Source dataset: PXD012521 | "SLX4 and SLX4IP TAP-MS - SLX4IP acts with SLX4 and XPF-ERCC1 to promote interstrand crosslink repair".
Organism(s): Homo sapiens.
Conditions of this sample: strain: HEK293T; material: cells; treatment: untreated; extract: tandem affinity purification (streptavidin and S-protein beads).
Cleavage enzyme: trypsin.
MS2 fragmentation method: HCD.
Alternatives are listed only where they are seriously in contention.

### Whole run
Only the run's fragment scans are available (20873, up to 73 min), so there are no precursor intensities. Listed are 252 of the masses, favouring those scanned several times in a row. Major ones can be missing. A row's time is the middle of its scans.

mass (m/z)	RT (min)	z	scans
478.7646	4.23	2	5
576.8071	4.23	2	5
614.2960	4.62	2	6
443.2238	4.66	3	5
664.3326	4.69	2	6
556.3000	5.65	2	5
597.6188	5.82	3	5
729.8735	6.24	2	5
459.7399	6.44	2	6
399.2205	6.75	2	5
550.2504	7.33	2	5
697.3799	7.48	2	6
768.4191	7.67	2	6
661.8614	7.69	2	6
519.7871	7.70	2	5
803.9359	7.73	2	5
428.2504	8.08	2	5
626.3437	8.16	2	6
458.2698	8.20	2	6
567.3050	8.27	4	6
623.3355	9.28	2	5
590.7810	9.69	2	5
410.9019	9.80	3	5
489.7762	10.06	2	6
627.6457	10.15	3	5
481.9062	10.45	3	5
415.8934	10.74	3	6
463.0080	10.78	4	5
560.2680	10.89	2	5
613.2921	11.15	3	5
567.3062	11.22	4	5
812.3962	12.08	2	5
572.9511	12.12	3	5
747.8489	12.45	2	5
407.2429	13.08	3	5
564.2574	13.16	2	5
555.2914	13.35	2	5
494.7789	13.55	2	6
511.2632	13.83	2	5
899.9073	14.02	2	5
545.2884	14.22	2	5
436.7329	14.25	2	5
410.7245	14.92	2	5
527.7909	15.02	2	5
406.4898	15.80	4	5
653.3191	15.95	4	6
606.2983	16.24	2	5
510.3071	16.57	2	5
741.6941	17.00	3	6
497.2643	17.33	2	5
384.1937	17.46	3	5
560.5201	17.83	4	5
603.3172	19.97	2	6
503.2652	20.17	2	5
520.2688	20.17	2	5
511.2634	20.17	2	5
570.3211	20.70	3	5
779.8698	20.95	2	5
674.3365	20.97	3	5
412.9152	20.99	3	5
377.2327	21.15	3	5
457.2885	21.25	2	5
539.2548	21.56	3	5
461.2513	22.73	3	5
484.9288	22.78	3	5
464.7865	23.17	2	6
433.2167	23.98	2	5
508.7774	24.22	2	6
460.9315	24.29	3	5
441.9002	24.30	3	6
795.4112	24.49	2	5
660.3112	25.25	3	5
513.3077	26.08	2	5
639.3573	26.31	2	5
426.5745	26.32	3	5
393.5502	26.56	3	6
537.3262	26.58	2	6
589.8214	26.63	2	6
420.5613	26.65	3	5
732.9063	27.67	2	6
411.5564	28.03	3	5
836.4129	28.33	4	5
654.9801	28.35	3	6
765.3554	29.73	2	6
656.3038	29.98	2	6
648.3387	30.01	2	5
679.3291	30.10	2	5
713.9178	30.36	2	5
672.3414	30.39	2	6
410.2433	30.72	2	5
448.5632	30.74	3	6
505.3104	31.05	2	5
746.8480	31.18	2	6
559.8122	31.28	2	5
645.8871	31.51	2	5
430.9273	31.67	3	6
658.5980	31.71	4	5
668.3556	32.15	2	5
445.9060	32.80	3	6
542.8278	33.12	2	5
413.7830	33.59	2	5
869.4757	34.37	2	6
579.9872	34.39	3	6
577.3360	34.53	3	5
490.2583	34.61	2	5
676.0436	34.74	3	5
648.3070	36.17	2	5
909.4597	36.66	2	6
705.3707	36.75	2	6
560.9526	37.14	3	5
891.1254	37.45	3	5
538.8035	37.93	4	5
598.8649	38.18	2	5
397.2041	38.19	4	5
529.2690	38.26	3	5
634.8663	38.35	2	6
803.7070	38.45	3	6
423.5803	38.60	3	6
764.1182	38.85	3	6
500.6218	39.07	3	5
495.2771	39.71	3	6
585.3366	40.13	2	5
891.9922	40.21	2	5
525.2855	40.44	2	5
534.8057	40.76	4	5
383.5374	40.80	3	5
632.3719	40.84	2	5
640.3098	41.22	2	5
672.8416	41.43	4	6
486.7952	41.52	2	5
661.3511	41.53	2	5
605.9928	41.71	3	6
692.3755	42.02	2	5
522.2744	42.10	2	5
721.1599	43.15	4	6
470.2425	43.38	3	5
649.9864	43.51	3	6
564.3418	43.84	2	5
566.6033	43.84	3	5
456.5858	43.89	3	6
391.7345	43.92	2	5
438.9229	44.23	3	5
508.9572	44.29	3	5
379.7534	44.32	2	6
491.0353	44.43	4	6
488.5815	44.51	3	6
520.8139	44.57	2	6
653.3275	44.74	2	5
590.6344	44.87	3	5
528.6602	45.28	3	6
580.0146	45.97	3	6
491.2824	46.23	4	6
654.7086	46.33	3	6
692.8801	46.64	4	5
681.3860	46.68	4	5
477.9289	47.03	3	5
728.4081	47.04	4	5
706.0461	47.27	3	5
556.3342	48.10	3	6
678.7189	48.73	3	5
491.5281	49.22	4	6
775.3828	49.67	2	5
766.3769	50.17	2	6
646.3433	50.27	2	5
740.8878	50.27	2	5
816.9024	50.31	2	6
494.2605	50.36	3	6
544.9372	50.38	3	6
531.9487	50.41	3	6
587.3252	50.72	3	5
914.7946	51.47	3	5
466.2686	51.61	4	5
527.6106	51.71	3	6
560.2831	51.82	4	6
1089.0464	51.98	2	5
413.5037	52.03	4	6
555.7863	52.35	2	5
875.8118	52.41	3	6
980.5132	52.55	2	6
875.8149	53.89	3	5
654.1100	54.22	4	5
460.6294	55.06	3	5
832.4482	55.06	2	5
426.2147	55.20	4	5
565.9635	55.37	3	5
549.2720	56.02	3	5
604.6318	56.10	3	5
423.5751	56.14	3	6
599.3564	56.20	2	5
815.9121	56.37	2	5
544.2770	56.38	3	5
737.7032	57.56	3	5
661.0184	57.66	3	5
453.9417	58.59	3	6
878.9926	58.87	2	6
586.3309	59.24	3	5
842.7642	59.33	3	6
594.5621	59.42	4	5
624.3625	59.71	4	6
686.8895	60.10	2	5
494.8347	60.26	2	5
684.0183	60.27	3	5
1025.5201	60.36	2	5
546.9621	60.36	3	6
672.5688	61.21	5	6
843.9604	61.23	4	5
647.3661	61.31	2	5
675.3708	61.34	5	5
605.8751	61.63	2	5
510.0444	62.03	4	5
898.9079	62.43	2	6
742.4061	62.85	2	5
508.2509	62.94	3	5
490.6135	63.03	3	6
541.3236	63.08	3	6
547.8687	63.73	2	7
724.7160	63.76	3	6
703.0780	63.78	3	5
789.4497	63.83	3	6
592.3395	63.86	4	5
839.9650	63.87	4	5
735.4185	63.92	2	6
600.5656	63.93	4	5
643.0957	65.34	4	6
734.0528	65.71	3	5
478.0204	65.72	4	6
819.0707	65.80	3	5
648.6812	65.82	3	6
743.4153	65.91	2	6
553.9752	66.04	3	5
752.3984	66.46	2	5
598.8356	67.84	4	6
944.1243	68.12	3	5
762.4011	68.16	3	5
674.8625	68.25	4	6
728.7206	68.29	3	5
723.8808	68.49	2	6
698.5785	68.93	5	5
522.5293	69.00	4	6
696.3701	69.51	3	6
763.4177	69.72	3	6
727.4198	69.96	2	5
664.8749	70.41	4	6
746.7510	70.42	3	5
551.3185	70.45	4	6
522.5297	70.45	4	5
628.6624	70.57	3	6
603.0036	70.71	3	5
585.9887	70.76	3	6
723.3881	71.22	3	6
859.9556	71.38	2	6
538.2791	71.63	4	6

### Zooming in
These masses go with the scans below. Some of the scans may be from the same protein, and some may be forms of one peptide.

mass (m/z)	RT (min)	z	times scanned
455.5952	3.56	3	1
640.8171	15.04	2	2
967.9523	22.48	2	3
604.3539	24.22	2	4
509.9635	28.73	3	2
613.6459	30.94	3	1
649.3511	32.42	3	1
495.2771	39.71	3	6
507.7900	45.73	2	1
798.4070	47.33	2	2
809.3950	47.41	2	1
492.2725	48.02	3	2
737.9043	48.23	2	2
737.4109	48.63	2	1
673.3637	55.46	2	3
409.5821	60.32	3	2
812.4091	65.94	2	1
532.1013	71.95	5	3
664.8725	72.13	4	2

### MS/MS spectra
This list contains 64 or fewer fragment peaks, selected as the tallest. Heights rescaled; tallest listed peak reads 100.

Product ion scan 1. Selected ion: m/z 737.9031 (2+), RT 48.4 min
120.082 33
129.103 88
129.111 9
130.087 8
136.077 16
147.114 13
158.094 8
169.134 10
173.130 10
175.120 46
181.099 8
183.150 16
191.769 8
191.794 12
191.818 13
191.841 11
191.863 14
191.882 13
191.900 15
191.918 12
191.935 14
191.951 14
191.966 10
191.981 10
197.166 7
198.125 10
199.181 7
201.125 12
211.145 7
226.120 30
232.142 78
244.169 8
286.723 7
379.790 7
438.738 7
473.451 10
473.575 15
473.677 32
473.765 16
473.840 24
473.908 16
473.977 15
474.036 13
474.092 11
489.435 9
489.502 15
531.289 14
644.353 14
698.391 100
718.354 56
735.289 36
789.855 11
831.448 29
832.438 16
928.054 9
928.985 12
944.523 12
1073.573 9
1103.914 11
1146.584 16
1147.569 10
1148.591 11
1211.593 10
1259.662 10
Likeliest peptide: KSISDLIGSLNN[Deamidated]GR, confident
Protein: DNA repair endonuclease XPF (ERCC4, Q92889)
Assigned peaks:
120.082 33 unknown
129.103 88 unknown
129.111 9 unknown
130.087 8 unknown
136.077 16 unknown
147.114 13 unknown
158.094 8 y1-NH3
169.134 10 unknown
173.130 10 unknown
175.120 46 y1
181.099 8 unknown
183.150 16 unknown
191.769 8 unknown
191.794 12 unknown
191.818 13 unknown
191.841 11 unknown
191.863 14 unknown
191.882 13 unknown
191.900 15 unknown
191.918 12 unknown
191.935 14 unknown
191.951 14 unknown
191.966 10 unknown
191.981 10 unknown
197.166 7 unknown
198.125 10 b2-H2O
199.181 7 unknown
201.125 12 unknown
211.145 7 unknown
226.120 30 unknown
232.142 78 y2
244.169 8 unknown
286.723 7 unknown
379.790 7 unknown
438.738 7 unknown
473.451 10 unknown
473.575 15 unknown
473.677 32 unknown
473.765 16 unknown
473.840 24 unknown
473.908 16 unknown
473.977 15 unknown
474.036 13 unknown
474.092 11 unknown
489.435 9 unknown
489.502 15 unknown
531.289 14 unknown
644.353 14 unknown
698.391 100 unknown
718.354 56 y7
735.289 36 unknown
789.855 11 unknown
831.448 29 unknown
832.438 16 unknown
928.054 9 unknown
928.985 12 unknown
944.523 12 y9
1073.573 9 unknown
1103.914 11 unknown
1146.584 16 y11
1147.569 10 unknown
1148.591 11 unknown
1211.593 10 unknown
1259.662 10 y12

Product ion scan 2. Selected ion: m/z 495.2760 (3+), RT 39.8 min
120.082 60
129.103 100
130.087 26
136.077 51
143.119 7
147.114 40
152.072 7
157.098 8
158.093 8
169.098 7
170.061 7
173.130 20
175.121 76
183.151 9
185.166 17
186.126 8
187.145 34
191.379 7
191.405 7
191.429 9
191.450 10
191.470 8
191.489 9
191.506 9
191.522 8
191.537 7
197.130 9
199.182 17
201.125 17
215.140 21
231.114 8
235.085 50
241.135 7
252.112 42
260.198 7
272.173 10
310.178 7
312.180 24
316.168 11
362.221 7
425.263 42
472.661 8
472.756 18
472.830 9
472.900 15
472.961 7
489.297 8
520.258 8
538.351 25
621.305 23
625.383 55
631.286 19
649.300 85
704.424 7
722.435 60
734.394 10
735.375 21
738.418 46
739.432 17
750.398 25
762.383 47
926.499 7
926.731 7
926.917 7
Likeliest peptide: EFRSELPSLIHR, confident
Protein: DNA repair endonuclease XPF (ERCC4, Q92889)
Assigned peaks:
120.082 60 imm F
129.103 100 unknown
130.087 26 unknown
136.077 51 unknown
143.119 7 unknown
147.114 40 unknown
152.072 7 unknown
157.098 8 unknown
158.093 8 y1-NH3
169.098 7 unknown
170.061 7 unknown
173.130 20 internal-SL-CO
175.121 76 y1
183.151 9 unknown
185.166 17 unknown
186.126 8 unknown
187.145 34 unknown
191.379 7 unknown
191.405 7 unknown
191.429 9 unknown
191.450 10 unknown
191.470 8 unknown
191.489 9 unknown
191.506 9 unknown
191.522 8 unknown
191.537 7 unknown
197.130 9 unknown
199.182 17 unknown
201.125 17 internal-SL
215.140 21 unknown
231.114 8 unknown
235.085 50 unknown
241.135 7 unknown
252.112 42 unknown
260.198 7 unknown
272.173 10 unknown
310.178 7 unknown
312.180 24 y2
316.168 11 unknown
362.221 7 unknown
425.263 42 y3
472.661 8 unknown
472.756 18 unknown
472.830 9 unknown
472.900 15 unknown
472.961 7 unknown
489.297 8 unknown
520.258 8 b4
538.351 25 y4
621.305 23 a5
625.383 55 y5
631.286 19 b5-H2O
649.300 85 b5
704.424 7 y6-H2O
722.435 60 y6
734.394 10 a6
735.375 21 unknown
738.418 46 unknown
739.432 17 unknown
750.398 25 unknown
762.383 47 b6
926.499 7 unknown
926.731 7 unknown
926.917 7 unknown

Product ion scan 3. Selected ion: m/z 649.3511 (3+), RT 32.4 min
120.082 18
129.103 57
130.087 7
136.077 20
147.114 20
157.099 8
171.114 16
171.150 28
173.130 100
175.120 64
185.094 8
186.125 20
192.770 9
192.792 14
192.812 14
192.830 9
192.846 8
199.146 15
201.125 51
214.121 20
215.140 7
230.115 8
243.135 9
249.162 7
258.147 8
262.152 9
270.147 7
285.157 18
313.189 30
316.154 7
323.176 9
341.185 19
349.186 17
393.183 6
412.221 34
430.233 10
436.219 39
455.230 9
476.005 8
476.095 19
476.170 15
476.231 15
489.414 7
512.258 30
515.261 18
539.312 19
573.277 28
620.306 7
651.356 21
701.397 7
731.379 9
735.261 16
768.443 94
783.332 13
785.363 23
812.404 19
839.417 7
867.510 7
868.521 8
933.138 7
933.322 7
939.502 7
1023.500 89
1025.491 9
Likeliest peptide: VVNVANVGAVPSGQDNIHR, probable
Protein: AP-3 complex subunit beta-1 (AP3B1, O00203)
Assigned peaks:
120.082 18 unknown
129.103 57 unknown
130.087 7 unknown
136.077 20 unknown
147.114 20 unknown
157.099 8 unknown
171.114 16 unknown
171.150 28 a2
173.130 100 unknown
175.120 64 y1
185.094 8 unknown
186.125 20 unknown
192.770 9 unknown
192.792 14 unknown
192.812 14 unknown
192.830 9 unknown
192.846 8 unknown
199.146 15 b2
201.125 51 unknown
214.121 20 unknown
215.140 7 unknown
230.115 8 unknown
243.135 9 unknown
249.162 7 unknown
258.147 8 unknown
262.152 9 unknown
270.147 7 unknown
285.157 18 internal-NVA
313.189 30 b3
316.154 7 unknown
323.176 9 unknown
341.185 19 internal-VPSG
349.186 17 unknown
393.183 6 unknown
412.221 34 unknown
430.233 10 unknown
436.219 39 unknown
455.230 9 unknown
476.005 8 unknown
476.095 19 unknown
476.170 15 unknown
476.231 15 unknown
489.414 7 unknown
512.258 30 y9 2+
515.261 18 unknown
539.312 19 y4
573.277 28 unknown
620.306 7 unknown
651.356 21 unknown
701.397 7 unknown
731.379 9 unknown
735.261 16 unknown
768.443 94 unknown
783.332 13 unknown
785.363 23 unknown
812.404 19 unknown
839.417 7 y7
867.510 7 unknown
868.521 8 unknown
933.138 7 unknown
933.322 7 unknown
939.502 7 unknown
1023.500 89 y9
1025.491 9 unknown

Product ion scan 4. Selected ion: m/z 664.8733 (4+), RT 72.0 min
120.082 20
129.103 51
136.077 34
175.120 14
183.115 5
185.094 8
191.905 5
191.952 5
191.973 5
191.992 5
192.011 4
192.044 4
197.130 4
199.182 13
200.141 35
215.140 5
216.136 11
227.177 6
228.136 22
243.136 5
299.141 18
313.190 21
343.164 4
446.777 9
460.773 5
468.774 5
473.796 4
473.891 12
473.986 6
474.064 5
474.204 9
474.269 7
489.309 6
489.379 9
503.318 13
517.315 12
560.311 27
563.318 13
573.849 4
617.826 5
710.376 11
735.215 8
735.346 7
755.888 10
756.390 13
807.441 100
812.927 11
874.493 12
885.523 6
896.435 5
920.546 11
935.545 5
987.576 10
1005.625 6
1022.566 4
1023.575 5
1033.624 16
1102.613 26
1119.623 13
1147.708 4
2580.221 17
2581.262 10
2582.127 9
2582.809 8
Likeliest peptide: YYKRPVLLIEFDPSKPFSLTSR, confident
Protein: DNA repair endonuclease XPF (ERCC4, Q92889)
Assigned peaks:
120.082 20 imm F
129.103 51 unknown
136.077 34 imm Y
175.120 14 y1
183.115 5 unknown
185.094 8 internal-PS
191.905 5 unknown
191.952 5 unknown
191.973 5 unknown
191.992 5 unknown
192.011 4 unknown
192.044 4 unknown
197.130 4 internal-PV
199.182 13 internal-LL-CO
200.141 35 unknown
215.140 5 internal-LT
216.136 11 internal-SK
227.177 6 internal-LL
228.136 22 unknown
243.136 5 internal-IE
299.141 18 a2
313.190 21 internal-PSK
343.164 4 unknown
446.777 9 unknown
460.773 5 b7 2+
468.774 5 unknown
473.796 4 unknown
473.891 12 unknown
473.986 6 unknown
474.064 5 unknown
474.204 9 unknown
474.269 7 unknown
489.309 6 unknown
489.379 9 unknown
503.318 13 unknown
517.315 12 b8 2+
560.311 27 y10 2+
563.318 13 y5
573.849 4 b9 2+
617.826 5 y11 2+
710.376 11 y6
735.215 8 unknown
735.346 7 unknown
755.888 10 y13 2+
756.390 13 y13 2+ isotope
807.441 100 b6
812.927 11 unknown
874.493 12 unknown
885.523 6 unknown
896.435 5 unknown
920.546 11 b7
935.545 5 y8
987.576 10 unknown
1005.625 6 a8
1022.566 4 y9
1023.575 5 y18 2+
1033.624 16 b8
1102.613 26 unknown
1119.623 13 y10
1147.708 4 unknown
2580.221 17 unknown
2581.262 10 unknown
2582.127 9 unknown
2582.809 8 unknown

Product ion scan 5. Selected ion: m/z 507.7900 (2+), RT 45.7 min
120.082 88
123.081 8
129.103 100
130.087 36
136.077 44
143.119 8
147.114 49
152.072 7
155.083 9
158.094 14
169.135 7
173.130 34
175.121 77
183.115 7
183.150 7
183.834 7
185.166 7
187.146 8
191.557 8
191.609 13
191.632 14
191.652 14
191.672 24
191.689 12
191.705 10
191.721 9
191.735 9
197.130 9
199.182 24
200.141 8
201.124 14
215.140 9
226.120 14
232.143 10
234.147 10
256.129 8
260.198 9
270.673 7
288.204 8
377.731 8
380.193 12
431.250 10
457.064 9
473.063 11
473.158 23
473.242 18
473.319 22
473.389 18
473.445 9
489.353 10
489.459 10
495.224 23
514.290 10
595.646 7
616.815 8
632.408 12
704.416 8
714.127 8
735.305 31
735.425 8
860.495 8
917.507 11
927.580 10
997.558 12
Likeliest peptide: PGPQDFLLK, confident
Protein: DNA repair endonuclease XPF (ERCC4, Q92889)
Assigned peaks:
120.082 88 imm F
123.081 8 unknown
129.103 100 y1-H2O
130.087 36 y1-NH3
136.077 44 unknown
143.119 8 unknown
147.114 49 y1
152.072 7 unknown
155.083 9 b2
158.094 14 unknown
169.135 7 unknown
173.130 34 unknown
175.121 77 unknown
183.115 7 unknown
183.150 7 unknown
183.834 7 unknown
185.166 7 unknown
187.146 8 unknown
191.557 8 unknown
191.609 13 unknown
191.632 14 unknown
191.652 14 unknown
191.672 24 unknown
191.689 12 unknown
191.705 10 unknown
191.721 9 unknown
191.735 9 unknown
197.130 9 unknown
199.182 24 unknown
200.141 8 unknown
201.124 14 unknown
215.140 9 unknown
226.120 14 unknown
232.143 10 unknown
234.147 10 unknown
256.129 8 unknown
260.198 9 y2
270.673 7 unknown
288.204 8 unknown
377.731 8 unknown
380.193 12 b4
431.250 10 unknown
457.064 9 unknown
473.063 11 unknown
473.158 23 unknown
473.242 18 unknown
473.319 22 unknown
473.389 18 unknown
473.445 9 unknown
489.353 10 unknown
489.459 10 unknown
495.224 23 b5
514.290 10 unknown
595.646 7 unknown
616.815 8 unknown
632.408 12 unknown
704.416 8 unknown
714.127 8 unknown
735.305 31 unknown
735.425 8 unknown
860.495 8 y7
917.507 11 y8
927.580 10 unknown
997.558 12 unknown

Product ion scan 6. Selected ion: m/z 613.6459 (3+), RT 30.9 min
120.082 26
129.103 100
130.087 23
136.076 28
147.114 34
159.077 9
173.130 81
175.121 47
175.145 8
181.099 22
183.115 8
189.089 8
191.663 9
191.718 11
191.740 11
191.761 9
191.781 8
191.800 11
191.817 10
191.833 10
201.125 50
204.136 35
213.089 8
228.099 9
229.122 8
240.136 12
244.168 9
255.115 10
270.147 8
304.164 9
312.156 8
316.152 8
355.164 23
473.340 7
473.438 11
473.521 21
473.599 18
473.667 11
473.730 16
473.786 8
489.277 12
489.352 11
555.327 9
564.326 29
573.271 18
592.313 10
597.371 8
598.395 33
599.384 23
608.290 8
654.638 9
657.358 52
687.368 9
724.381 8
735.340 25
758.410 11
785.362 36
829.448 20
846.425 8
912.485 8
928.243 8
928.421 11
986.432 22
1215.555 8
Likeliest peptide: M[Oxidation]PFTEKIM[Oxidation]ATPEQVGK, probable
Protein: X-ray repair cross-complementing protein 6 (XRCC6, P12956)
Assigned peaks:
120.082 26 imm F
129.103 100 y1-H2O
130.087 23 y1-NH3
136.076 28 unknown
147.114 34 y1
159.077 9 unknown
173.130 81 unknown
175.121 47 unknown
175.145 8 unknown
181.099 22 b2-CH4SO
183.115 8 unknown
189.089 8 unknown
191.663 9 unknown
191.718 11 unknown
191.740 11 unknown
191.761 9 unknown
191.781 8 unknown
191.800 11 unknown
191.817 10 unknown
191.833 10 unknown
201.125 50 unknown
204.136 35 y2
213.089 8 unknown
228.099 9 unknown
229.122 8 unknown
240.136 12 unknown
244.168 9 unknown
255.115 10 unknown
270.147 8 unknown
304.164 9 unknown
312.156 8 unknown
316.152 8 unknown
355.164 23 unknown
473.340 7 unknown
473.438 11 unknown
473.521 21 unknown
473.599 18 unknown
473.667 11 unknown
473.730 16 unknown
473.786 8 unknown
489.277 12 unknown
489.352 11 unknown
555.327 9 unknown
564.326 29 unknown
573.271 18 unknown
592.313 10 parent-CH4SO 3+
597.371 8 unknown
598.395 33 unknown
599.384 23 unknown
608.290 8 unknown
654.638 9 unknown
657.358 52 y6
687.368 9 unknown
724.381 8 y13 2+
735.340 25 unknown
758.410 11 y7
785.362 36 unknown
829.448 20 y8
846.425 8 unknown
912.485 8 y9-CH4SO
928.243 8 unknown
928.421 11 unknown
986.432 22 unknown
1215.555 8 unknown

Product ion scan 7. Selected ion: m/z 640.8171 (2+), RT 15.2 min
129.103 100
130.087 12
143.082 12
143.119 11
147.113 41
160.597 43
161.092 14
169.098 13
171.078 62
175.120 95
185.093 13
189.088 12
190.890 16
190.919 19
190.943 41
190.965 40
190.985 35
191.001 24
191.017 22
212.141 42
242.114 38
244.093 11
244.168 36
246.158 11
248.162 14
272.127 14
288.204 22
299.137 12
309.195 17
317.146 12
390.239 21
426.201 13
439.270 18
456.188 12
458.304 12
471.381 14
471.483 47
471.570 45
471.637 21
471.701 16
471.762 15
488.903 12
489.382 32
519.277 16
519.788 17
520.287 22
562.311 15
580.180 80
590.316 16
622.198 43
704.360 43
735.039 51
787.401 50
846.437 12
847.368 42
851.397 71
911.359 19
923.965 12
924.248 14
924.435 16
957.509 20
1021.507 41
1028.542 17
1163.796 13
Likeliest peptide: STAGIM[Oxidation]NAEAATK, confident
Protein: MAP7 domain-containing protein 3 (MAP7D3, Q8IWC1)
Assigned peaks:
129.103 100 y1-H2O
130.087 12 y1-NH3
143.082 12 unknown
143.119 11 unknown
147.113 41 y1
160.597 43 unknown
161.092 14 a2
169.098 13 unknown
171.078 62 b2-H2O
175.120 95 unknown
185.093 13 unknown
189.088 12 b2
190.890 16 unknown
190.919 19 unknown
190.943 41 unknown
190.965 40 unknown
190.985 35 unknown
191.001 24 unknown
191.017 22 unknown
212.141 42 unknown
242.114 38 b3-H2O
244.093 11 unknown
244.168 36 unknown
246.158 11 unknown
248.162 14 y2
272.127 14 internal-AEA
288.204 22 unknown
299.137 12 b4-H2O
309.195 17 unknown
317.146 12 b4
390.239 21 y4
426.201 13 y8 2+
439.270 18 unknown
456.188 12 unknown
458.304 12 unknown
471.381 14 unknown
471.483 47 unknown
471.570 45 unknown
471.637 21 unknown
471.701 16 unknown
471.762 15 unknown
488.903 12 unknown
489.382 32 unknown
519.277 16 y5
519.788 17 unknown
520.287 22 unknown
562.311 15 unknown
580.180 80 unknown
590.316 16 y6
622.198 43 unknown
704.360 43 y7
735.039 51 unknown
787.401 50 y8-CH4SO
846.437 12 unknown
847.368 42 unknown
851.397 71 y8
911.359 19 unknown
923.965 12 unknown
924.248 14 unknown
924.435 16 unknown
957.509 20 y10-CH4SO
1021.507 41 y10
1028.542 17 y11-CH4SO
1163.796 13 unknown

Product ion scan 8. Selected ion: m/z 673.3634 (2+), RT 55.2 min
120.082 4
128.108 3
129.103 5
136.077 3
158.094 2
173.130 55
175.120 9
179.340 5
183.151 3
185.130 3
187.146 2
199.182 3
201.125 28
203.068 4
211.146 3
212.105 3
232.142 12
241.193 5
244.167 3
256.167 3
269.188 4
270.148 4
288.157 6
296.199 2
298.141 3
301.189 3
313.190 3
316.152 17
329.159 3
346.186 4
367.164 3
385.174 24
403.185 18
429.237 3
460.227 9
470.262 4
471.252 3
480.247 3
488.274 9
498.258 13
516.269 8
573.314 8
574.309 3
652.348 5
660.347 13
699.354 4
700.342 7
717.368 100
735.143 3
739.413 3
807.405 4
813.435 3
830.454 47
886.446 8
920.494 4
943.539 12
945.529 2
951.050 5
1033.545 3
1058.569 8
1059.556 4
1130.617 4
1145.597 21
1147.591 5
Likeliest peptide: SISDLIGSLNNGR, confident
Protein: DNA repair endonuclease XPF (ERCC4, Q92889)
Assigned peaks:
120.082 4 unknown
128.108 3 unknown
129.103 5 unknown
136.077 3 unknown
158.094 2 y1-NH3
173.130 55 a2
175.120 9 y1
179.340 5 unknown
183.151 3 unknown
185.130 3 unknown
187.146 2 unknown
199.182 3 unknown
201.125 28 b2
203.068 4 internal-SD
211.146 3 unknown
212.105 3 unknown
232.142 12 y2
241.193 5 unknown
244.167 3 unknown
256.167 3 unknown
269.188 4 unknown
270.148 4 b3-H2O
288.157 6 b3
296.199 2 unknown
298.141 3 internal-ISD-H2O
301.189 3 unknown
313.190 3 unknown
316.152 17 internal-ISD
329.159 3 y3-NH3
346.186 4 y3
367.164 3 unknown
385.174 24 b4-H2O
403.185 18 b4
429.237 3 internal-ISDL
460.227 9 y4
470.262 4 unknown
471.252 3 unknown
480.247 3 unknown
488.274 9 a5
498.258 13 b5-H2O
516.269 8 b5
573.314 8 y5
574.309 3 unknown
652.348 5 unknown
660.347 13 y6
699.354 4 y7-H2O
700.342 7 y7-NH3
717.368 100 y7
735.143 3 unknown
739.413 3 unknown
807.405 4 unknown
813.435 3 y8-NH3
830.454 47 y8
886.446 8 unknown
920.494 4 unknown
943.539 12 y9
945.529 2 unknown
951.050 5 unknown
1033.545 3 unknown
1058.569 8 y10
1059.556 4 unknown
1130.617 4 unknown
1145.597 21 y11
1147.591 5 unknown

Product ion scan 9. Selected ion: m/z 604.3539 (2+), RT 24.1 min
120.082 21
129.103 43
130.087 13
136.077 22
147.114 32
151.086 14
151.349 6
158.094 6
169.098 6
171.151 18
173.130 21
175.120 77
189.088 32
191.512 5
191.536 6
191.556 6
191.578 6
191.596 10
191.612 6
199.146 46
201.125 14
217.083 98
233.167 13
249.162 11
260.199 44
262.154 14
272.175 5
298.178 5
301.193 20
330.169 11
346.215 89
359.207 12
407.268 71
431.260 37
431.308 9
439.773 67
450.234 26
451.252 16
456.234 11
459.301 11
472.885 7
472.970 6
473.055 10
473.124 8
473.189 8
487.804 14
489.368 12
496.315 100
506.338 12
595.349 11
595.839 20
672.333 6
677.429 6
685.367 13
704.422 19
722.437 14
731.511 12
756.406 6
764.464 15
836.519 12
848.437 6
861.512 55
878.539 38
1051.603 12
Likeliest peptide: SELPSLIHRR, probable
Protein: DNA repair endonuclease XPF (ERCC4, Q92889)
Assigned peaks:
120.082 21 unknown
129.103 43 unknown
130.087 13 unknown
136.077 22 unknown
147.114 32 unknown
151.086 14 unknown
151.349 6 unknown
158.094 6 y1-NH3
169.098 6 unknown
171.151 18 unknown
173.130 21 internal-SL-CO
175.120 77 y1
189.088 32 a2
191.512 5 unknown
191.536 6 unknown
191.556 6 unknown
191.578 6 unknown
191.596 10 unknown
191.612 6 unknown
199.146 46 unknown
201.125 14 internal-SL
217.083 98 b2
233.167 13 unknown
249.162 11 unknown
260.199 44 unknown
262.154 14 unknown
272.175 5 unknown
298.178 5 internal-LPS
301.193 20 unknown
330.169 11 b3
346.215 89 unknown
359.207 12 unknown
407.268 71 unknown
431.260 37 y7-NH3 2+
431.308 9 unknown
439.773 67 y7 2+
450.234 26 unknown
451.252 16 y3-NH3
456.234 11 unknown
459.301 11 unknown
472.885 7 unknown
472.970 6 unknown
473.055 10 unknown
473.124 8 unknown
473.189 8 unknown
487.804 14 y8-NH3 2+
489.368 12 unknown
496.315 100 y8 2+
506.338 12 unknown
595.349 11 parent-H2O 2+
595.839 20 parent-NH3 2+
672.333 6 unknown
677.429 6 y5-NH3
685.367 13 unknown
704.422 19 internal-PSLIHR
722.437 14 unknown
731.511 12 unknown
756.406 6 unknown
764.464 15 y6-NH3
836.519 12 unknown
848.437 6 unknown
861.512 55 y7-NH3
878.539 38 y7
1051.603 12 unknown

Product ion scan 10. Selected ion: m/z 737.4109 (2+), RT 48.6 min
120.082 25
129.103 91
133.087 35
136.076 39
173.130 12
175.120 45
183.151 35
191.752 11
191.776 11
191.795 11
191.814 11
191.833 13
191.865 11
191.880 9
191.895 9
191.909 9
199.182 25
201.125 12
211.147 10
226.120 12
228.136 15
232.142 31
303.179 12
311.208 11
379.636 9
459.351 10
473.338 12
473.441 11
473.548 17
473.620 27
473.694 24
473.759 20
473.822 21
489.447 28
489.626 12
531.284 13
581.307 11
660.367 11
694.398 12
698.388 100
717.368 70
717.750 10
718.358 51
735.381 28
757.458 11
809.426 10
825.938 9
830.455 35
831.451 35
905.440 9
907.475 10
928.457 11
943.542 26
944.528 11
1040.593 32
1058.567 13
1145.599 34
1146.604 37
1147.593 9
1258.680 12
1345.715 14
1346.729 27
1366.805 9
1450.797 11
Against scan 1, this peptide measures about 0.98 Da lighter. Recurring here: that scan's y1 and y2. Moved by the same mass: that scan's y7 to 717.368, y9 to 943.542, y11 to 1145.599, y12 to 1258.680.
Likeliest peptide: KSISDLIGSLNNGR, confident
Protein: DNA repair endonuclease XPF (ERCC4, Q92889)
Assigned peaks:
120.082 25 unknown
129.103 91 unknown
133.087 35 unknown
136.076 39 unknown
173.130 12 unknown
175.120 45 y1
183.151 35 unknown
191.752 11 unknown
191.776 11 unknown
191.795 11 unknown
191.814 11 unknown
191.833 13 unknown
191.865 11 unknown
191.880 9 unknown
191.895 9 unknown
191.909 9 unknown
199.182 25 unknown
201.125 12 unknown
211.147 10 unknown
226.120 12 unknown
228.136 15 unknown
232.142 31 y2
303.179 12 unknown
311.208 11 b3-H2O
379.636 9 unknown
459.351 10 unknown
473.338 12 unknown
473.441 11 unknown
473.548 17 unknown
473.620 27 unknown
473.694 24 unknown
473.759 20 unknown
473.822 21 unknown
489.447 28 unknown
489.626 12 unknown
531.284 13 b5
581.307 11 unknown
660.367 11 unknown
694.398 12 unknown
698.388 100 unknown
717.368 70 y7
717.750 10 unknown
718.358 51 unknown
735.381 28 unknown
757.458 11 b7
809.426 10 unknown
825.938 9 unknown
830.455 35 y8
831.451 35 y8 isotope
905.440 9 unknown
907.475 10 unknown
928.457 11 unknown
943.542 26 y9
944.528 11 unknown
1040.593 32 unknown
1058.567 13 y10
1145.599 34 y11
1146.604 37 y11 isotope
1147.593 9 unknown
1258.680 12 y12
1345.715 14 y13
1346.729 27 unknown
1366.805 9 unknown
1450.797 11 unknown

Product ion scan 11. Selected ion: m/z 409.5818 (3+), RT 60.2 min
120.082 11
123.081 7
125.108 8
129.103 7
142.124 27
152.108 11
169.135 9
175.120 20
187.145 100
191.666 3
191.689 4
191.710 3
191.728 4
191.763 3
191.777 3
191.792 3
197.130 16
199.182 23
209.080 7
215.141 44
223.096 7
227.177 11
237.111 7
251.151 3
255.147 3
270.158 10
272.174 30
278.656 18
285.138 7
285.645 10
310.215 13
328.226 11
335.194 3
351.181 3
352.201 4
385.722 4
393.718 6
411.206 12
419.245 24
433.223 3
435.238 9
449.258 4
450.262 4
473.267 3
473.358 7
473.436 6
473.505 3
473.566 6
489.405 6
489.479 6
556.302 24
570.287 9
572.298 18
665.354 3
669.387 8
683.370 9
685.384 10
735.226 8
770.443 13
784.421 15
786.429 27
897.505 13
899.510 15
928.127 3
Likeliest peptide: no confident match

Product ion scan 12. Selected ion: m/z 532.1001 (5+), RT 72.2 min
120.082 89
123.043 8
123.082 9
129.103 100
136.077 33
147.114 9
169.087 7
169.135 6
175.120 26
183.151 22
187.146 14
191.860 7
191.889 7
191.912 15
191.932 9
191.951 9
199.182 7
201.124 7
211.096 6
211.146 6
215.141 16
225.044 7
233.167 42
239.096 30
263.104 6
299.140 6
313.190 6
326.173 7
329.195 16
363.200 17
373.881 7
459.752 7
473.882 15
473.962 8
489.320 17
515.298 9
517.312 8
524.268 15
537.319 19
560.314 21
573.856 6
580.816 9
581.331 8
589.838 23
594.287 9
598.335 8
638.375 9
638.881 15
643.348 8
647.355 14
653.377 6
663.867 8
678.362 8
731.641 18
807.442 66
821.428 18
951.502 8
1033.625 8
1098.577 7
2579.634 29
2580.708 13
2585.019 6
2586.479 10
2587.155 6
The same neutral mass as scan 4, at another charge and at about the same time. The peaks in common include that scan's b6, b8, b8 2+, b9 2+, y1 and y10 2+.
Likeliest peptide: YYKRPVLLIEFDPSKPFSLTSR, probable
Protein: DNA repair endonuclease XPF (ERCC4, Q92889)
Assigned peaks:
120.082 89 imm F
123.043 8 unknown
123.082 9 unknown
129.103 100 unknown
136.077 33 imm Y
147.114 9 unknown
169.087 7 unknown
169.135 6 unknown
175.120 26 y1
183.151 22 unknown
187.146 14 unknown
191.860 7 unknown
191.889 7 unknown
191.912 15 unknown
191.932 9 unknown
191.951 9 unknown
199.182 7 unknown
201.124 7 unknown
211.096 6 unknown
211.146 6 unknown
215.141 16 unknown
225.044 7 unknown
233.167 42 unknown
239.096 30 unknown
263.104 6 unknown
299.140 6 a2
313.190 6 internal-PSK
326.173 7 unknown
329.195 16 unknown
363.200 17 y3
373.881 7 y10 3+
459.752 7 y8-NH3 2+
473.882 15 unknown
473.962 8 unknown
489.320 17 unknown
515.298 9 unknown
517.312 8 b8 2+
524.268 15 unknown
537.319 19 unknown
560.314 21 y10 2+
573.856 6 b9 2+
580.816 9 unknown
581.331 8 unknown
589.838 23 unknown
594.287 9 unknown
598.335 8 unknown
638.375 9 b10 2+
638.881 15 unknown
643.348 8 unknown
647.355 14 unknown
653.377 6 unknown
663.867 8 unknown
678.362 8 unknown
731.641 18 unknown
807.442 66 b6
821.428 18 unknown
951.502 8 unknown
1033.625 8 b8
1098.577 7 unknown
2579.634 29 unknown
2580.708 13 unknown
2585.019 6 unknown
2586.479 10 unknown
2587.155 6 unknown

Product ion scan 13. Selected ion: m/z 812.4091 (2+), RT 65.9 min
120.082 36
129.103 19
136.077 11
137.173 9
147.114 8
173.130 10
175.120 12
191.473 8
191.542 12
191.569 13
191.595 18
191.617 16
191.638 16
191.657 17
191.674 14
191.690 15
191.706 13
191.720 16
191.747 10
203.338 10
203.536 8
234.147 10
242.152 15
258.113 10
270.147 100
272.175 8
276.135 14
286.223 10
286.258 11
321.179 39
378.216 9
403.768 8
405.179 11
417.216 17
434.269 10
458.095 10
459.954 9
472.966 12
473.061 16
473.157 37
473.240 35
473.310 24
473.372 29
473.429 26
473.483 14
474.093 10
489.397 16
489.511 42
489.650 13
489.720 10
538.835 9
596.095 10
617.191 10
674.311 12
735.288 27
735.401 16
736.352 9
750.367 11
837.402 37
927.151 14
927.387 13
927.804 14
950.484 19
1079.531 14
Likeliest peptide: [Formyl]-GALFQEISSNDISSK, probable
Protein: DNA repair endonuclease XPF (ERCC4, Q92889)
Assigned peaks:
120.082 36 imm F
129.103 19 y1-H2O
136.077 11 unknown
137.173 9 unknown
147.114 8 y1
173.130 10 unknown
175.120 12 unknown
191.473 8 unknown
191.542 12 unknown
191.569 13 unknown
191.595 18 unknown
191.617 16 unknown
191.638 16 unknown
191.657 17 unknown
191.674 14 unknown
191.690 15 unknown
191.706 13 unknown
191.720 16 unknown
191.747 10 unknown
203.338 10 unknown
203.536 8 unknown
234.147 10 y2
242.152 15 a3
258.113 10 unknown
270.147 100 b3
272.175 8 unknown
276.135 14 unknown
286.223 10 unknown
286.258 11 unknown
321.179 39 y3
378.216 9 unknown
403.768 8 unknown
405.179 11 internal-FQE
417.216 17 b4
434.269 10 y4
458.095 10 unknown
459.954 9 unknown
472.966 12 unknown
473.061 16 unknown
473.157 37 unknown
473.240 35 unknown
473.310 24 unknown
473.372 29 unknown
473.429 26 unknown
473.483 14 unknown
474.093 10 unknown
489.397 16 unknown
489.511 42 unknown
489.650 13 unknown
489.720 10 unknown
538.835 9 unknown
596.095 10 unknown
617.191 10 unknown
674.311 12 unknown
735.288 27 unknown
735.401 16 unknown
736.352 9 unknown
750.367 11 y7
837.402 37 y8
927.151 14 unknown
927.387 13 unknown
927.804 14 unknown
950.484 19 y9
1079.531 14 y10

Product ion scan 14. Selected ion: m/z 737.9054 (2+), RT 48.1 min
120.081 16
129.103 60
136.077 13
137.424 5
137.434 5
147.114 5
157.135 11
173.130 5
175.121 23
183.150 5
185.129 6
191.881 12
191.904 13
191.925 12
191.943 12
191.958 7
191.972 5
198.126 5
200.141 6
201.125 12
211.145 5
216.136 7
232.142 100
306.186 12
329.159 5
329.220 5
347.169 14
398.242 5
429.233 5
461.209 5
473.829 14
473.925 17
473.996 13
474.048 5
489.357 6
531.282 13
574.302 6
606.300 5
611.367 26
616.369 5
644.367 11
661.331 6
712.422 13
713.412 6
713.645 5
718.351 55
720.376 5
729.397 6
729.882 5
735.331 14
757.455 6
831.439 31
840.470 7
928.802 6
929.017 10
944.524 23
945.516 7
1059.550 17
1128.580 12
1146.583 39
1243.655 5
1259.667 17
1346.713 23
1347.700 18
The same precursor as scan 1 and at about the same time. Shared peaks include that scan's y1, y2, y7, y9, y11 and y12.
Likeliest peptide: KSISDLIGSLNN[Deamidated]GR, confident
Protein: DNA repair endonuclease XPF (ERCC4, Q92889)
Assigned peaks:
120.081 16 unknown
129.103 60 unknown
136.077 13 unknown
137.424 5 unknown
137.434 5 unknown
147.114 5 unknown
157.135 11 unknown
173.130 5 internal-SI-CO
175.121 23 y1
183.150 5 unknown
185.129 6 unknown
191.881 12 unknown
191.904 13 unknown
191.925 12 unknown
191.943 12 unknown
191.958 7 unknown
191.972 5 unknown
198.126 5 b2-H2O
200.141 6 unknown
201.125 12 internal-SI
211.145 5 unknown
216.136 7 b2
232.142 100 y2
306.186 12 unknown
329.159 5 y3-H2O
329.220 5 b3
347.169 14 y3
398.242 5 b4-H2O
429.233 5 unknown
461.209 5 y4
473.829 14 unknown
473.925 17 unknown
473.996 13 unknown
474.048 5 unknown
489.357 6 unknown
531.282 13 b5
574.302 6 y5
606.300 5 unknown
611.367 26 unknown
616.369 5 a6
644.367 11 b6
661.331 6 y6
712.422 13 unknown
713.412 6 unknown
713.645 5 unknown
718.351 55 y7
720.376 5 unknown
729.397 6 unknown
729.882 5 unknown
735.331 14 unknown
757.455 6 b7
831.439 31 y8
840.470 7 unknown
928.802 6 unknown
929.017 10 unknown
944.524 23 y9
945.516 7 unknown
1059.550 17 y10
1128.580 12 y11-H2O
1146.583 39 y11
1243.655 5 b12
1259.667 17 y12
1346.713 23 y13
1347.700 18 unknown

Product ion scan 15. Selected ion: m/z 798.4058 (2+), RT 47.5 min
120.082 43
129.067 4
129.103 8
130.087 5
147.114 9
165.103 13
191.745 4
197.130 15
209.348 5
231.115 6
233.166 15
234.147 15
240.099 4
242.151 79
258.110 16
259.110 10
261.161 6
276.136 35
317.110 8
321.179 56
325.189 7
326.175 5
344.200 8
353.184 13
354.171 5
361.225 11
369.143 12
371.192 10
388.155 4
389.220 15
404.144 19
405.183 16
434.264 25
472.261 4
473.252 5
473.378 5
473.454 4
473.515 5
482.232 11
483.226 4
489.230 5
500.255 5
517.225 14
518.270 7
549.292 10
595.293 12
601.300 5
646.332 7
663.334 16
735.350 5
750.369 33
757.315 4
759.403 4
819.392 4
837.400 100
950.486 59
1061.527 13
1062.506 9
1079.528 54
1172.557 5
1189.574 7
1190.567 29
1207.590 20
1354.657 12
Compared with scan 13, the neutral mass is about 28.01 Da lighter. Recurring here: that scan's y1, y2, y3, y4, y7, y8, y9 and y10.
Likeliest peptide: GALFQEISSNDISSK, confident
Protein: DNA repair endonuclease XPF (ERCC4, Q92889)
Assigned peaks:
120.082 43 imm F
129.067 4 b2
129.103 8 y1-H2O
130.087 5 y1-NH3
147.114 9 y1
165.103 13 unknown
191.745 4 unknown
197.130 15 unknown
209.348 5 unknown
231.115 6 unknown
233.166 15 internal-LF-CO
234.147 15 y2
240.099 4 internal-QE-H2O
242.151 79 b3
258.110 16 internal-QE
259.110 10 unknown
261.161 6 internal-LF
276.136 35 internal-FQ
317.110 8 internal-SND
321.179 56 y3
325.189 7 unknown
326.175 5 unknown
344.200 8 unknown
353.184 13 unknown
354.171 5 unknown
361.225 11 a4
369.143 12 unknown
371.192 10 unknown
388.155 4 unknown
389.220 15 b4
404.144 19 internal-SSND
405.183 16 internal-FQE
434.264 25 y4
472.261 4 unknown
473.252 5 unknown
473.378 5 unknown
473.454 4 unknown
473.515 5 unknown
482.232 11 unknown
483.226 4 unknown
489.230 5 unknown
500.255 5 b5-NH3
517.225 14 unknown
518.270 7 unknown
549.292 10 y5
595.293 12 y11-H2O 2+
601.300 5 unknown
646.332 7 unknown
663.334 16 y6
735.350 5 unknown
750.369 33 y7
757.315 4 unknown
759.403 4 b7
819.392 4 y8-H2O
837.400 100 y8
950.486 59 y9
1061.527 13 y10-H2O
1062.506 9 y10-NH3
1079.528 54 y10
1172.557 5 unknown
1189.574 7 y11-H2O
1190.567 29 y11-NH3
1207.590 20 y11
1354.657 12 y12

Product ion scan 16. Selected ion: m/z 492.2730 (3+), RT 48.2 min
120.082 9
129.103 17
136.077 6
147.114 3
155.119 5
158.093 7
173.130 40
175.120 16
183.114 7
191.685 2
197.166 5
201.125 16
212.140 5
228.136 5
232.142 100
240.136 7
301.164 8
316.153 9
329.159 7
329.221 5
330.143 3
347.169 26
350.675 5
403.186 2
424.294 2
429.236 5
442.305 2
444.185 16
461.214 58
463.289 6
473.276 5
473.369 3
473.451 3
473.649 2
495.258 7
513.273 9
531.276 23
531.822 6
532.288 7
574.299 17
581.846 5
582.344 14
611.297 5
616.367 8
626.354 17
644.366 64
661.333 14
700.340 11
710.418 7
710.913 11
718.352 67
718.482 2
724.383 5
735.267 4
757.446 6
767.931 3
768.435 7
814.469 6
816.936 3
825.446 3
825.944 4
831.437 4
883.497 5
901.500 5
Same neutral mass as scan 14, at another charge and at about the same time. The peaks in common include scan 14's y1, y2, y3, y4, y5, y6, y7 and y8.
Likeliest peptide: KSISDLIGSLNN[Deamidated]GR, confident
Protein: DNA repair endonuclease XPF (ERCC4, Q92889)
Assigned peaks:
120.082 9 unknown
129.103 17 unknown
136.077 6 unknown
147.114 3 unknown
155.119 5 unknown
158.093 7 y1-NH3
173.130 40 internal-SI-CO
175.120 16 y1
183.114 7 internal-SI-H2O
191.685 2 unknown
197.166 5 unknown
201.125 16 internal-SI
212.140 5 unknown
228.136 5 internal-LN
232.142 100 y2
240.136 7 unknown
301.164 8 unknown
316.153 9 internal-ISD
329.159 7 y3-H2O
329.221 5 b3
330.143 3 y3-NH3
347.169 26 y3
350.675 5 y7-H2O 2+
403.186 2 internal-SISD
424.294 2 unknown
429.236 5 internal-ISDL
442.305 2 unknown
444.185 16 y4-NH3
461.214 58 y4
463.289 6 unknown
473.276 5 unknown
473.369 3 unknown
473.451 3 unknown
473.649 2 unknown
495.258 7 unknown
513.273 9 b5-H2O
531.276 23 b5
531.822 6 unknown
532.288 7 unknown
574.299 17 y5
581.846 5 unknown
582.344 14 unknown
611.297 5 unknown
616.367 8 a6
626.354 17 b6-H2O
644.366 64 b6
661.333 14 y6
700.340 11 y7-H2O
710.418 7 unknown
710.913 11 unknown
718.352 67 y7
718.482 2 unknown
724.383 5 unknown
735.267 4 unknown
757.446 6 b7
767.931 3 unknown
768.435 7 unknown
814.469 6 b8
816.936 3 unknown
825.446 3 unknown
825.944 4 unknown
831.437 4 y8
883.497 5 b9-H2O
901.500 5 b9

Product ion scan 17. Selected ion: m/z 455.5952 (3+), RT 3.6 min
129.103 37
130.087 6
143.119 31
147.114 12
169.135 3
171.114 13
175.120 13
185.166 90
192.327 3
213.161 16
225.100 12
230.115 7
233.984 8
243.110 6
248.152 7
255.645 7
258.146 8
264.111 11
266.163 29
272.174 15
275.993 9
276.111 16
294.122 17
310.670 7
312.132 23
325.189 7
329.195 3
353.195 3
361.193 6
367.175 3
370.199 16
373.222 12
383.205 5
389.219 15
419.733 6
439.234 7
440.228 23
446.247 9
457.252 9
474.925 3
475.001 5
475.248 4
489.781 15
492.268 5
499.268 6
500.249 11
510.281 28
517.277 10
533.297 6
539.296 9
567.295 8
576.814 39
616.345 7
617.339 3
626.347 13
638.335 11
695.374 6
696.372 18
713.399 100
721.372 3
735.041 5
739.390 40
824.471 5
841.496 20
Likeliest peptide: LVSSHKPVQNQK, confident
Protein: Aurora kinase A (AURKA, O14965)
Assigned peaks:
129.103 37 y1-H2O
130.087 6 y1-NH3
143.119 31 unknown
147.114 12 y1
169.135 3 unknown
171.114 13 unknown
175.120 13 unknown
185.166 90 a2
192.327 3 unknown
213.161 16 b2
225.100 12 internal-SH
230.115 7 unknown
233.984 8 unknown
243.110 6 internal-QN
248.152 7 unknown
255.645 7 unknown
258.146 8 y2-NH3
264.111 11 unknown
266.163 29 internal-HK
272.174 15 unknown
275.993 9 unknown
276.111 16 unknown
294.122 17 internal-SSH-H2O
310.670 7 unknown
312.132 23 internal-SSH
325.189 7 internal-PVQ
329.195 3 unknown
353.195 3 internal-SHK
361.193 6 unknown
367.175 3 unknown
370.199 16 unknown
373.222 12 unknown
383.205 5 unknown
389.219 15 y3
419.733 6 unknown
439.234 7 internal-PVQN
440.228 23 internal-SSHK
446.247 9 unknown
457.252 9 unknown
474.925 3 unknown
475.001 5 unknown
475.248 4 unknown
489.781 15 y8 2+
492.268 5 unknown
499.268 6 y4-H2O
500.249 11 y4-NH3
510.281 28 unknown
517.277 10 y4
533.297 6 y9 2+
539.296 9 unknown
567.295 8 internal-PVQNQ
576.814 39 y10 2+
616.345 7 y5
617.339 3 y11-H2O 2+
626.347 13 y11 2+
638.335 11 unknown
695.374 6 unknown
696.372 18 y6-NH3
713.399 100 y6
721.372 3 unknown
735.041 5 unknown
739.390 40 unknown
824.471 5 y7-NH3
841.496 20 y7

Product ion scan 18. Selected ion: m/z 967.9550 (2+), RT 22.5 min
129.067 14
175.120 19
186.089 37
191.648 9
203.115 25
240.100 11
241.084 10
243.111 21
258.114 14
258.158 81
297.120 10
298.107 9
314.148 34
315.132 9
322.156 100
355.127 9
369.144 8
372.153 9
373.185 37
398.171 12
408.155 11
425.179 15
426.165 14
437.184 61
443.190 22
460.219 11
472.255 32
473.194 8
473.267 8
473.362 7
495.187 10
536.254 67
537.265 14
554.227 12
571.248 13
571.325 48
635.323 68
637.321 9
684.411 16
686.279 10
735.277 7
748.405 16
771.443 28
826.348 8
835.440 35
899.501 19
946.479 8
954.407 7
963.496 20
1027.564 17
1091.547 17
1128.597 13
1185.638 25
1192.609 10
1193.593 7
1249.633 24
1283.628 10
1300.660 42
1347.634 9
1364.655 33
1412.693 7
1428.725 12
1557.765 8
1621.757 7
Likeliest peptide: AGGQEQN[Deamidated]GTQQSIVVDM[Oxidation]R, confident
Protein: DNA repair endonuclease XPF (ERCC4, Q92889)
Assigned peaks:
129.067 14 b2
175.120 19 y1
186.089 37 b3
191.648 9 unknown
203.115 25 unknown
240.100 11 unknown
241.084 10 unknown
243.111 21 internal-GGQ
258.114 14 unknown
258.158 81 y2-CH4SO
297.120 10 b4-NH3
298.107 9 unknown
314.148 34 b4
315.132 9 internal-GQE
322.156 100 y2
355.127 9 unknown
369.144 8 unknown
372.153 9 internal-GGQE
373.185 37 y3-CH4SO
398.171 12 unknown
408.155 11 unknown
425.179 15 b5-H2O
426.165 14 b5-NH3
437.184 61 y3
443.190 22 b5
460.219 11 unknown
472.255 32 y4-CH4SO
473.194 8 unknown
473.267 8 unknown
473.362 7 unknown
495.187 10 unknown
536.254 67 y4
537.265 14 unknown
554.227 12 b6-NH3
571.248 13 b6
571.325 48 y5-CH4SO
635.323 68 y5
637.321 9 unknown
684.411 16 y6-CH4SO
686.279 10 b7
735.277 7 unknown
748.405 16 y6
771.443 28 y7-CH4SO
826.348 8 unknown
835.440 35 y7
899.501 19 y8-CH4SO
946.479 8 y8-NH3
954.407 7 unknown
963.496 20 y8
1027.564 17 y9-CH4SO
1091.547 17 unknown
1128.597 13 unknown
1185.638 25 unknown
1192.609 10 y10
1193.593 7 unknown
1249.633 24 y11
1283.628 10 unknown
1300.660 42 y12-CH4SO
1347.634 9 y12-NH3
1364.655 33 y12
1412.693 7 unknown
1428.725 12 y13-CH4SO
1557.765 8 y14-CH4SO
1621.757 7 y14

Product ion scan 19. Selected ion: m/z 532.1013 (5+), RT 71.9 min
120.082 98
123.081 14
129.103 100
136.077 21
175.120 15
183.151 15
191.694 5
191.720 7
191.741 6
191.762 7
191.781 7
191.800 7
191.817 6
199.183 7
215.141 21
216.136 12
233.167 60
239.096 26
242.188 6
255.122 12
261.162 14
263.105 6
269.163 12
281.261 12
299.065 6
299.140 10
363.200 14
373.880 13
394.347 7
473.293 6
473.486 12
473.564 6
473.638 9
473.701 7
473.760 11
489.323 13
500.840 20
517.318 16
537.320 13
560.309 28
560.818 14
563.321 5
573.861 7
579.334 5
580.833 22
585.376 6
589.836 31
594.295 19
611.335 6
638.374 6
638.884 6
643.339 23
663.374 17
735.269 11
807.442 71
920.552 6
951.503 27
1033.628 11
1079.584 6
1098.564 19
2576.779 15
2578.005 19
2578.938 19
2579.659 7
Same precursor as scan 12 and at about the same time. The peaks in common include that scan's b8, b8 2+, b9 2+, b10 2+, y1, y3, y10 2+ and y10 3+.
Likeliest peptide: YYKRPVLLIEFDPSKPFSLTSR, probable
Protein: DNA repair endonuclease XPF (ERCC4, Q92889)
Assigned peaks:
120.082 98 imm F
123.081 14 unknown
129.103 100 unknown
136.077 21 imm Y
175.120 15 y1
183.151 15 unknown
191.694 5 unknown
191.720 7 unknown
191.741 6 unknown
191.762 7 unknown
191.781 7 unknown
191.800 7 unknown
191.817 6 unknown
199.183 7 unknown
215.141 21 unknown
216.136 12 unknown
233.167 60 unknown
239.096 26 unknown
242.188 6 unknown
255.122 12 unknown
261.162 14 unknown
263.105 6 unknown
269.163 12 unknown
281.261 12 unknown
299.065 6 unknown
299.140 10 a2
363.200 14 y3
373.880 13 y10 3+
394.347 7 unknown
473.293 6 unknown
473.486 12 unknown
473.564 6 unknown
473.638 9 unknown
473.701 7 unknown
473.760 11 unknown
489.323 13 unknown
500.840 20 unknown
517.318 16 b8 2+
537.320 13 unknown
560.309 28 y10 2+
560.818 14 unknown
563.321 5 y5
573.861 7 b9 2+
579.334 5 unknown
580.833 22 unknown
585.376 6 unknown
589.836 31 unknown
594.295 19 unknown
611.335 6 b4
638.374 6 b10 2+
638.884 6 unknown
643.339 23 unknown
663.374 17 unknown
735.269 11 unknown
807.442 71 unknown
920.552 6 b7
951.503 27 unknown
1033.628 11 b8
1079.584 6 unknown
1098.564 19 unknown
2576.779 15 unknown
2578.005 19 unknown
2578.938 19 unknown
2579.659 7 unknown

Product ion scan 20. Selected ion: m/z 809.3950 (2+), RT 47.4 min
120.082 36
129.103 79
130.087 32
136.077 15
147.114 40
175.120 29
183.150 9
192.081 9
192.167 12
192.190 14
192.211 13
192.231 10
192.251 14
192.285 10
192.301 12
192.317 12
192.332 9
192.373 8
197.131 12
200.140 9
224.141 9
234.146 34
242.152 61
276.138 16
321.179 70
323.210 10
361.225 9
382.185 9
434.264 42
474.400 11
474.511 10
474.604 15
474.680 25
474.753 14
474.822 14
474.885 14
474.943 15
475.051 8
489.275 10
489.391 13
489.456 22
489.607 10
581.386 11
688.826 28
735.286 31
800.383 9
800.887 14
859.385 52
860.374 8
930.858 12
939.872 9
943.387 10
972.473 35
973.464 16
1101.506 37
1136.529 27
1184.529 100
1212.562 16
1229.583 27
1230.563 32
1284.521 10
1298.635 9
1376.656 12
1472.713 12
Against scan 15, this peptide measures about 21.98 Da heavier. Shared peaks include scan 15's b3, y1, y2, y3 and y4. Shifted by that mass: that scan's y8 to 859.385, y9 to 972.473, y10 to 1101.506, y11 to 1229.583, y12 to 1376.656.
Likeliest peptide: GALFQEISSNDISSK with a sodium ion in place of a proton (+21.982 Da) (unlocalised), probable
Protein: DNA repair endonuclease XPF (ERCC4, Q92889)
Assigned peaks:
120.082 36 imm F
129.103 79 y1-H2O
130.087 32 y1-NH3
136.077 15 unknown
147.114 40 y1
175.120 29 unknown
183.150 9 unknown
192.081 9 unknown
192.167 12 unknown
192.190 14 unknown
192.211 13 unknown
192.231 10 unknown
192.251 14 unknown
192.285 10 unknown
192.301 12 unknown
192.317 12 unknown
192.332 9 unknown
192.373 8 unknown
197.131 12 unknown
200.140 9 unknown
224.141 9 b3-H2O
234.146 34 y2
242.152 61 b3
276.138 16 internal-FQ
321.179 70 y3
323.210 10 unknown
361.225 9 unknown
382.185 9 unknown
434.264 42 y4
474.400 11 unknown
474.511 10 unknown
474.604 15 unknown
474.680 25 unknown
474.753 14 unknown
474.822 14 unknown
474.885 14 unknown
474.943 15 unknown
475.051 8 unknown
489.275 10 unknown
489.391 13 unknown
489.456 22 unknown
489.607 10 unknown
581.386 11 unknown
688.826 28 y12 2+
735.286 31 unknown
800.383 9 parent-H2O 2+
800.887 14 parent-NH3 2+
859.385 52 y8
860.374 8 unknown
930.858 12 unknown
939.872 9 unknown
943.387 10 unknown
972.473 35 y9
973.464 16 unknown
1101.506 37 y10
1136.529 27 unknown
1184.529 100 b11
1212.562 16 unknown
1229.583 27 y11
1230.563 32 unknown
1284.521 10 unknown
1298.635 9 unknown
1376.656 12 y12
1472.713 12 y13-NH3

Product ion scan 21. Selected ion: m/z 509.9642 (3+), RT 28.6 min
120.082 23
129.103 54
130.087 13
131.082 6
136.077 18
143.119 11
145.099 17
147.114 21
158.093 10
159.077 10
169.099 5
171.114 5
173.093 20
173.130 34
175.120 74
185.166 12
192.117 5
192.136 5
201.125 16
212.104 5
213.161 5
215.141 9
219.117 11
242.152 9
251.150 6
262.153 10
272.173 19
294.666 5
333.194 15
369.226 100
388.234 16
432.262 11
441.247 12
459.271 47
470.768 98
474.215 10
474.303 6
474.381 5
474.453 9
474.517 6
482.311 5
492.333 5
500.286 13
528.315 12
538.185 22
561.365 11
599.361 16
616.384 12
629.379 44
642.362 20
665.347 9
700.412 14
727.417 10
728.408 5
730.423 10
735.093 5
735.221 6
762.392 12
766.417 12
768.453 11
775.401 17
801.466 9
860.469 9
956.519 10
Likeliest peptide: KGTGIAAQTAGIAAAAR, confident
Protein: Small ribosomal subunit protein uS11m (MRPS11, P82912)
Assigned peaks:
120.082 23 unknown
129.103 54 unknown
130.087 13 unknown
131.082 6 unknown
136.077 18 unknown
143.119 11 unknown
145.099 17 unknown
147.114 21 unknown
158.093 10 y1-NH3
159.077 10 unknown
169.099 5 b2-NH3
171.114 5 unknown
173.093 20 unknown
173.130 34 unknown
175.120 74 y1
185.166 12 unknown
192.117 5 unknown
192.136 5 unknown
201.125 16 unknown
212.104 5 unknown
213.161 5 unknown
215.141 9 unknown
219.117 11 unknown
242.152 9 internal-GIA
251.150 6 unknown
262.153 10 unknown
272.173 19 unknown
294.666 5 unknown
333.194 15 unknown
369.226 100 unknown
388.234 16 y4
432.262 11 unknown
441.247 12 b10-H2O 2+
459.271 47 y5
470.768 98 unknown
474.215 10 unknown
474.303 6 unknown
474.381 5 unknown
474.453 9 unknown
474.517 6 unknown
482.311 5 unknown
492.333 5 unknown
500.286 13 unknown
528.315 12 b6
538.185 22 unknown
561.365 11 unknown
599.361 16 b7
616.384 12 unknown
629.379 44 y7
642.362 20 unknown
665.347 9 unknown
700.412 14 y8
727.417 10 b8
728.408 5 unknown
730.423 10 unknown
735.093 5 unknown
735.221 6 unknown
762.392 12 unknown
766.417 12 unknown
768.453 11 unknown
775.401 17 unknown
801.466 9 y9
860.469 9 unknown
956.519 10 b11

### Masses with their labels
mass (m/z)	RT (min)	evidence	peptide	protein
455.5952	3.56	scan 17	LVSSHKPVQNQK	AURKA
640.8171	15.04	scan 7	STAGIM[Oxidation]NAEAATK	MAP7D3
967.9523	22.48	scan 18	AGGQEQN[Deamidated]GTQQSIVVDM[Oxidation]R	ERCC4
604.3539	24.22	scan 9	SELPSLIHRR	ERCC4
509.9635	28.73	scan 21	KGTGIAAQTAGIAAAAR	MRPS11
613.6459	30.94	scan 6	M[Oxidation]PFTEKIM[Oxidation]ATPEQVGK	XRCC6
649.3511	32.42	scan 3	VVNVANVGAVPSGQDNIHR	AP3B1
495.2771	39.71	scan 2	EFRSELPSLIHR	ERCC4
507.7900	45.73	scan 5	PGPQDFLLK	ERCC4
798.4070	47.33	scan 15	GALFQEISSNDISSK	ERCC4
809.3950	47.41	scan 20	GALFQEISSNDISSK + a sodium ion in place of a proton (+21.982 Da) (site open)	ERCC4
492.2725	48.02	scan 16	KSISDLIGSLNN[Deamidated]GR	ERCC4
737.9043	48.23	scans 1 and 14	KSISDLIGSLNN[Deamidated]GR	ERCC4
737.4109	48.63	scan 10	KSISDLIGSLNNGR	ERCC4
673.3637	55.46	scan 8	SISDLIGSLNNGR	ERCC4
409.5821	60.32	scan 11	unknown	-
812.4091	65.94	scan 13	[Formyl]-GALFQEISSNDISSK	ERCC4
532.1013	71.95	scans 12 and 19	YYKRPVLLIEFDPSKPFSLTSR	ERCC4
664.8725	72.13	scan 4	YYKRPVLLIEFDPSKPFSLTSR	ERCC4

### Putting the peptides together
- Scans 1, 2, 4, 5, 8, 9, 10, 12, 13, 14, 15, 16, 18, 19 and 20: 8 peptides of DNA repair endonuclease XPF (ERCC4, Q92889). These scans cover residues 672-702, 727-740, 751-787 and 846-854 of its 916 residues.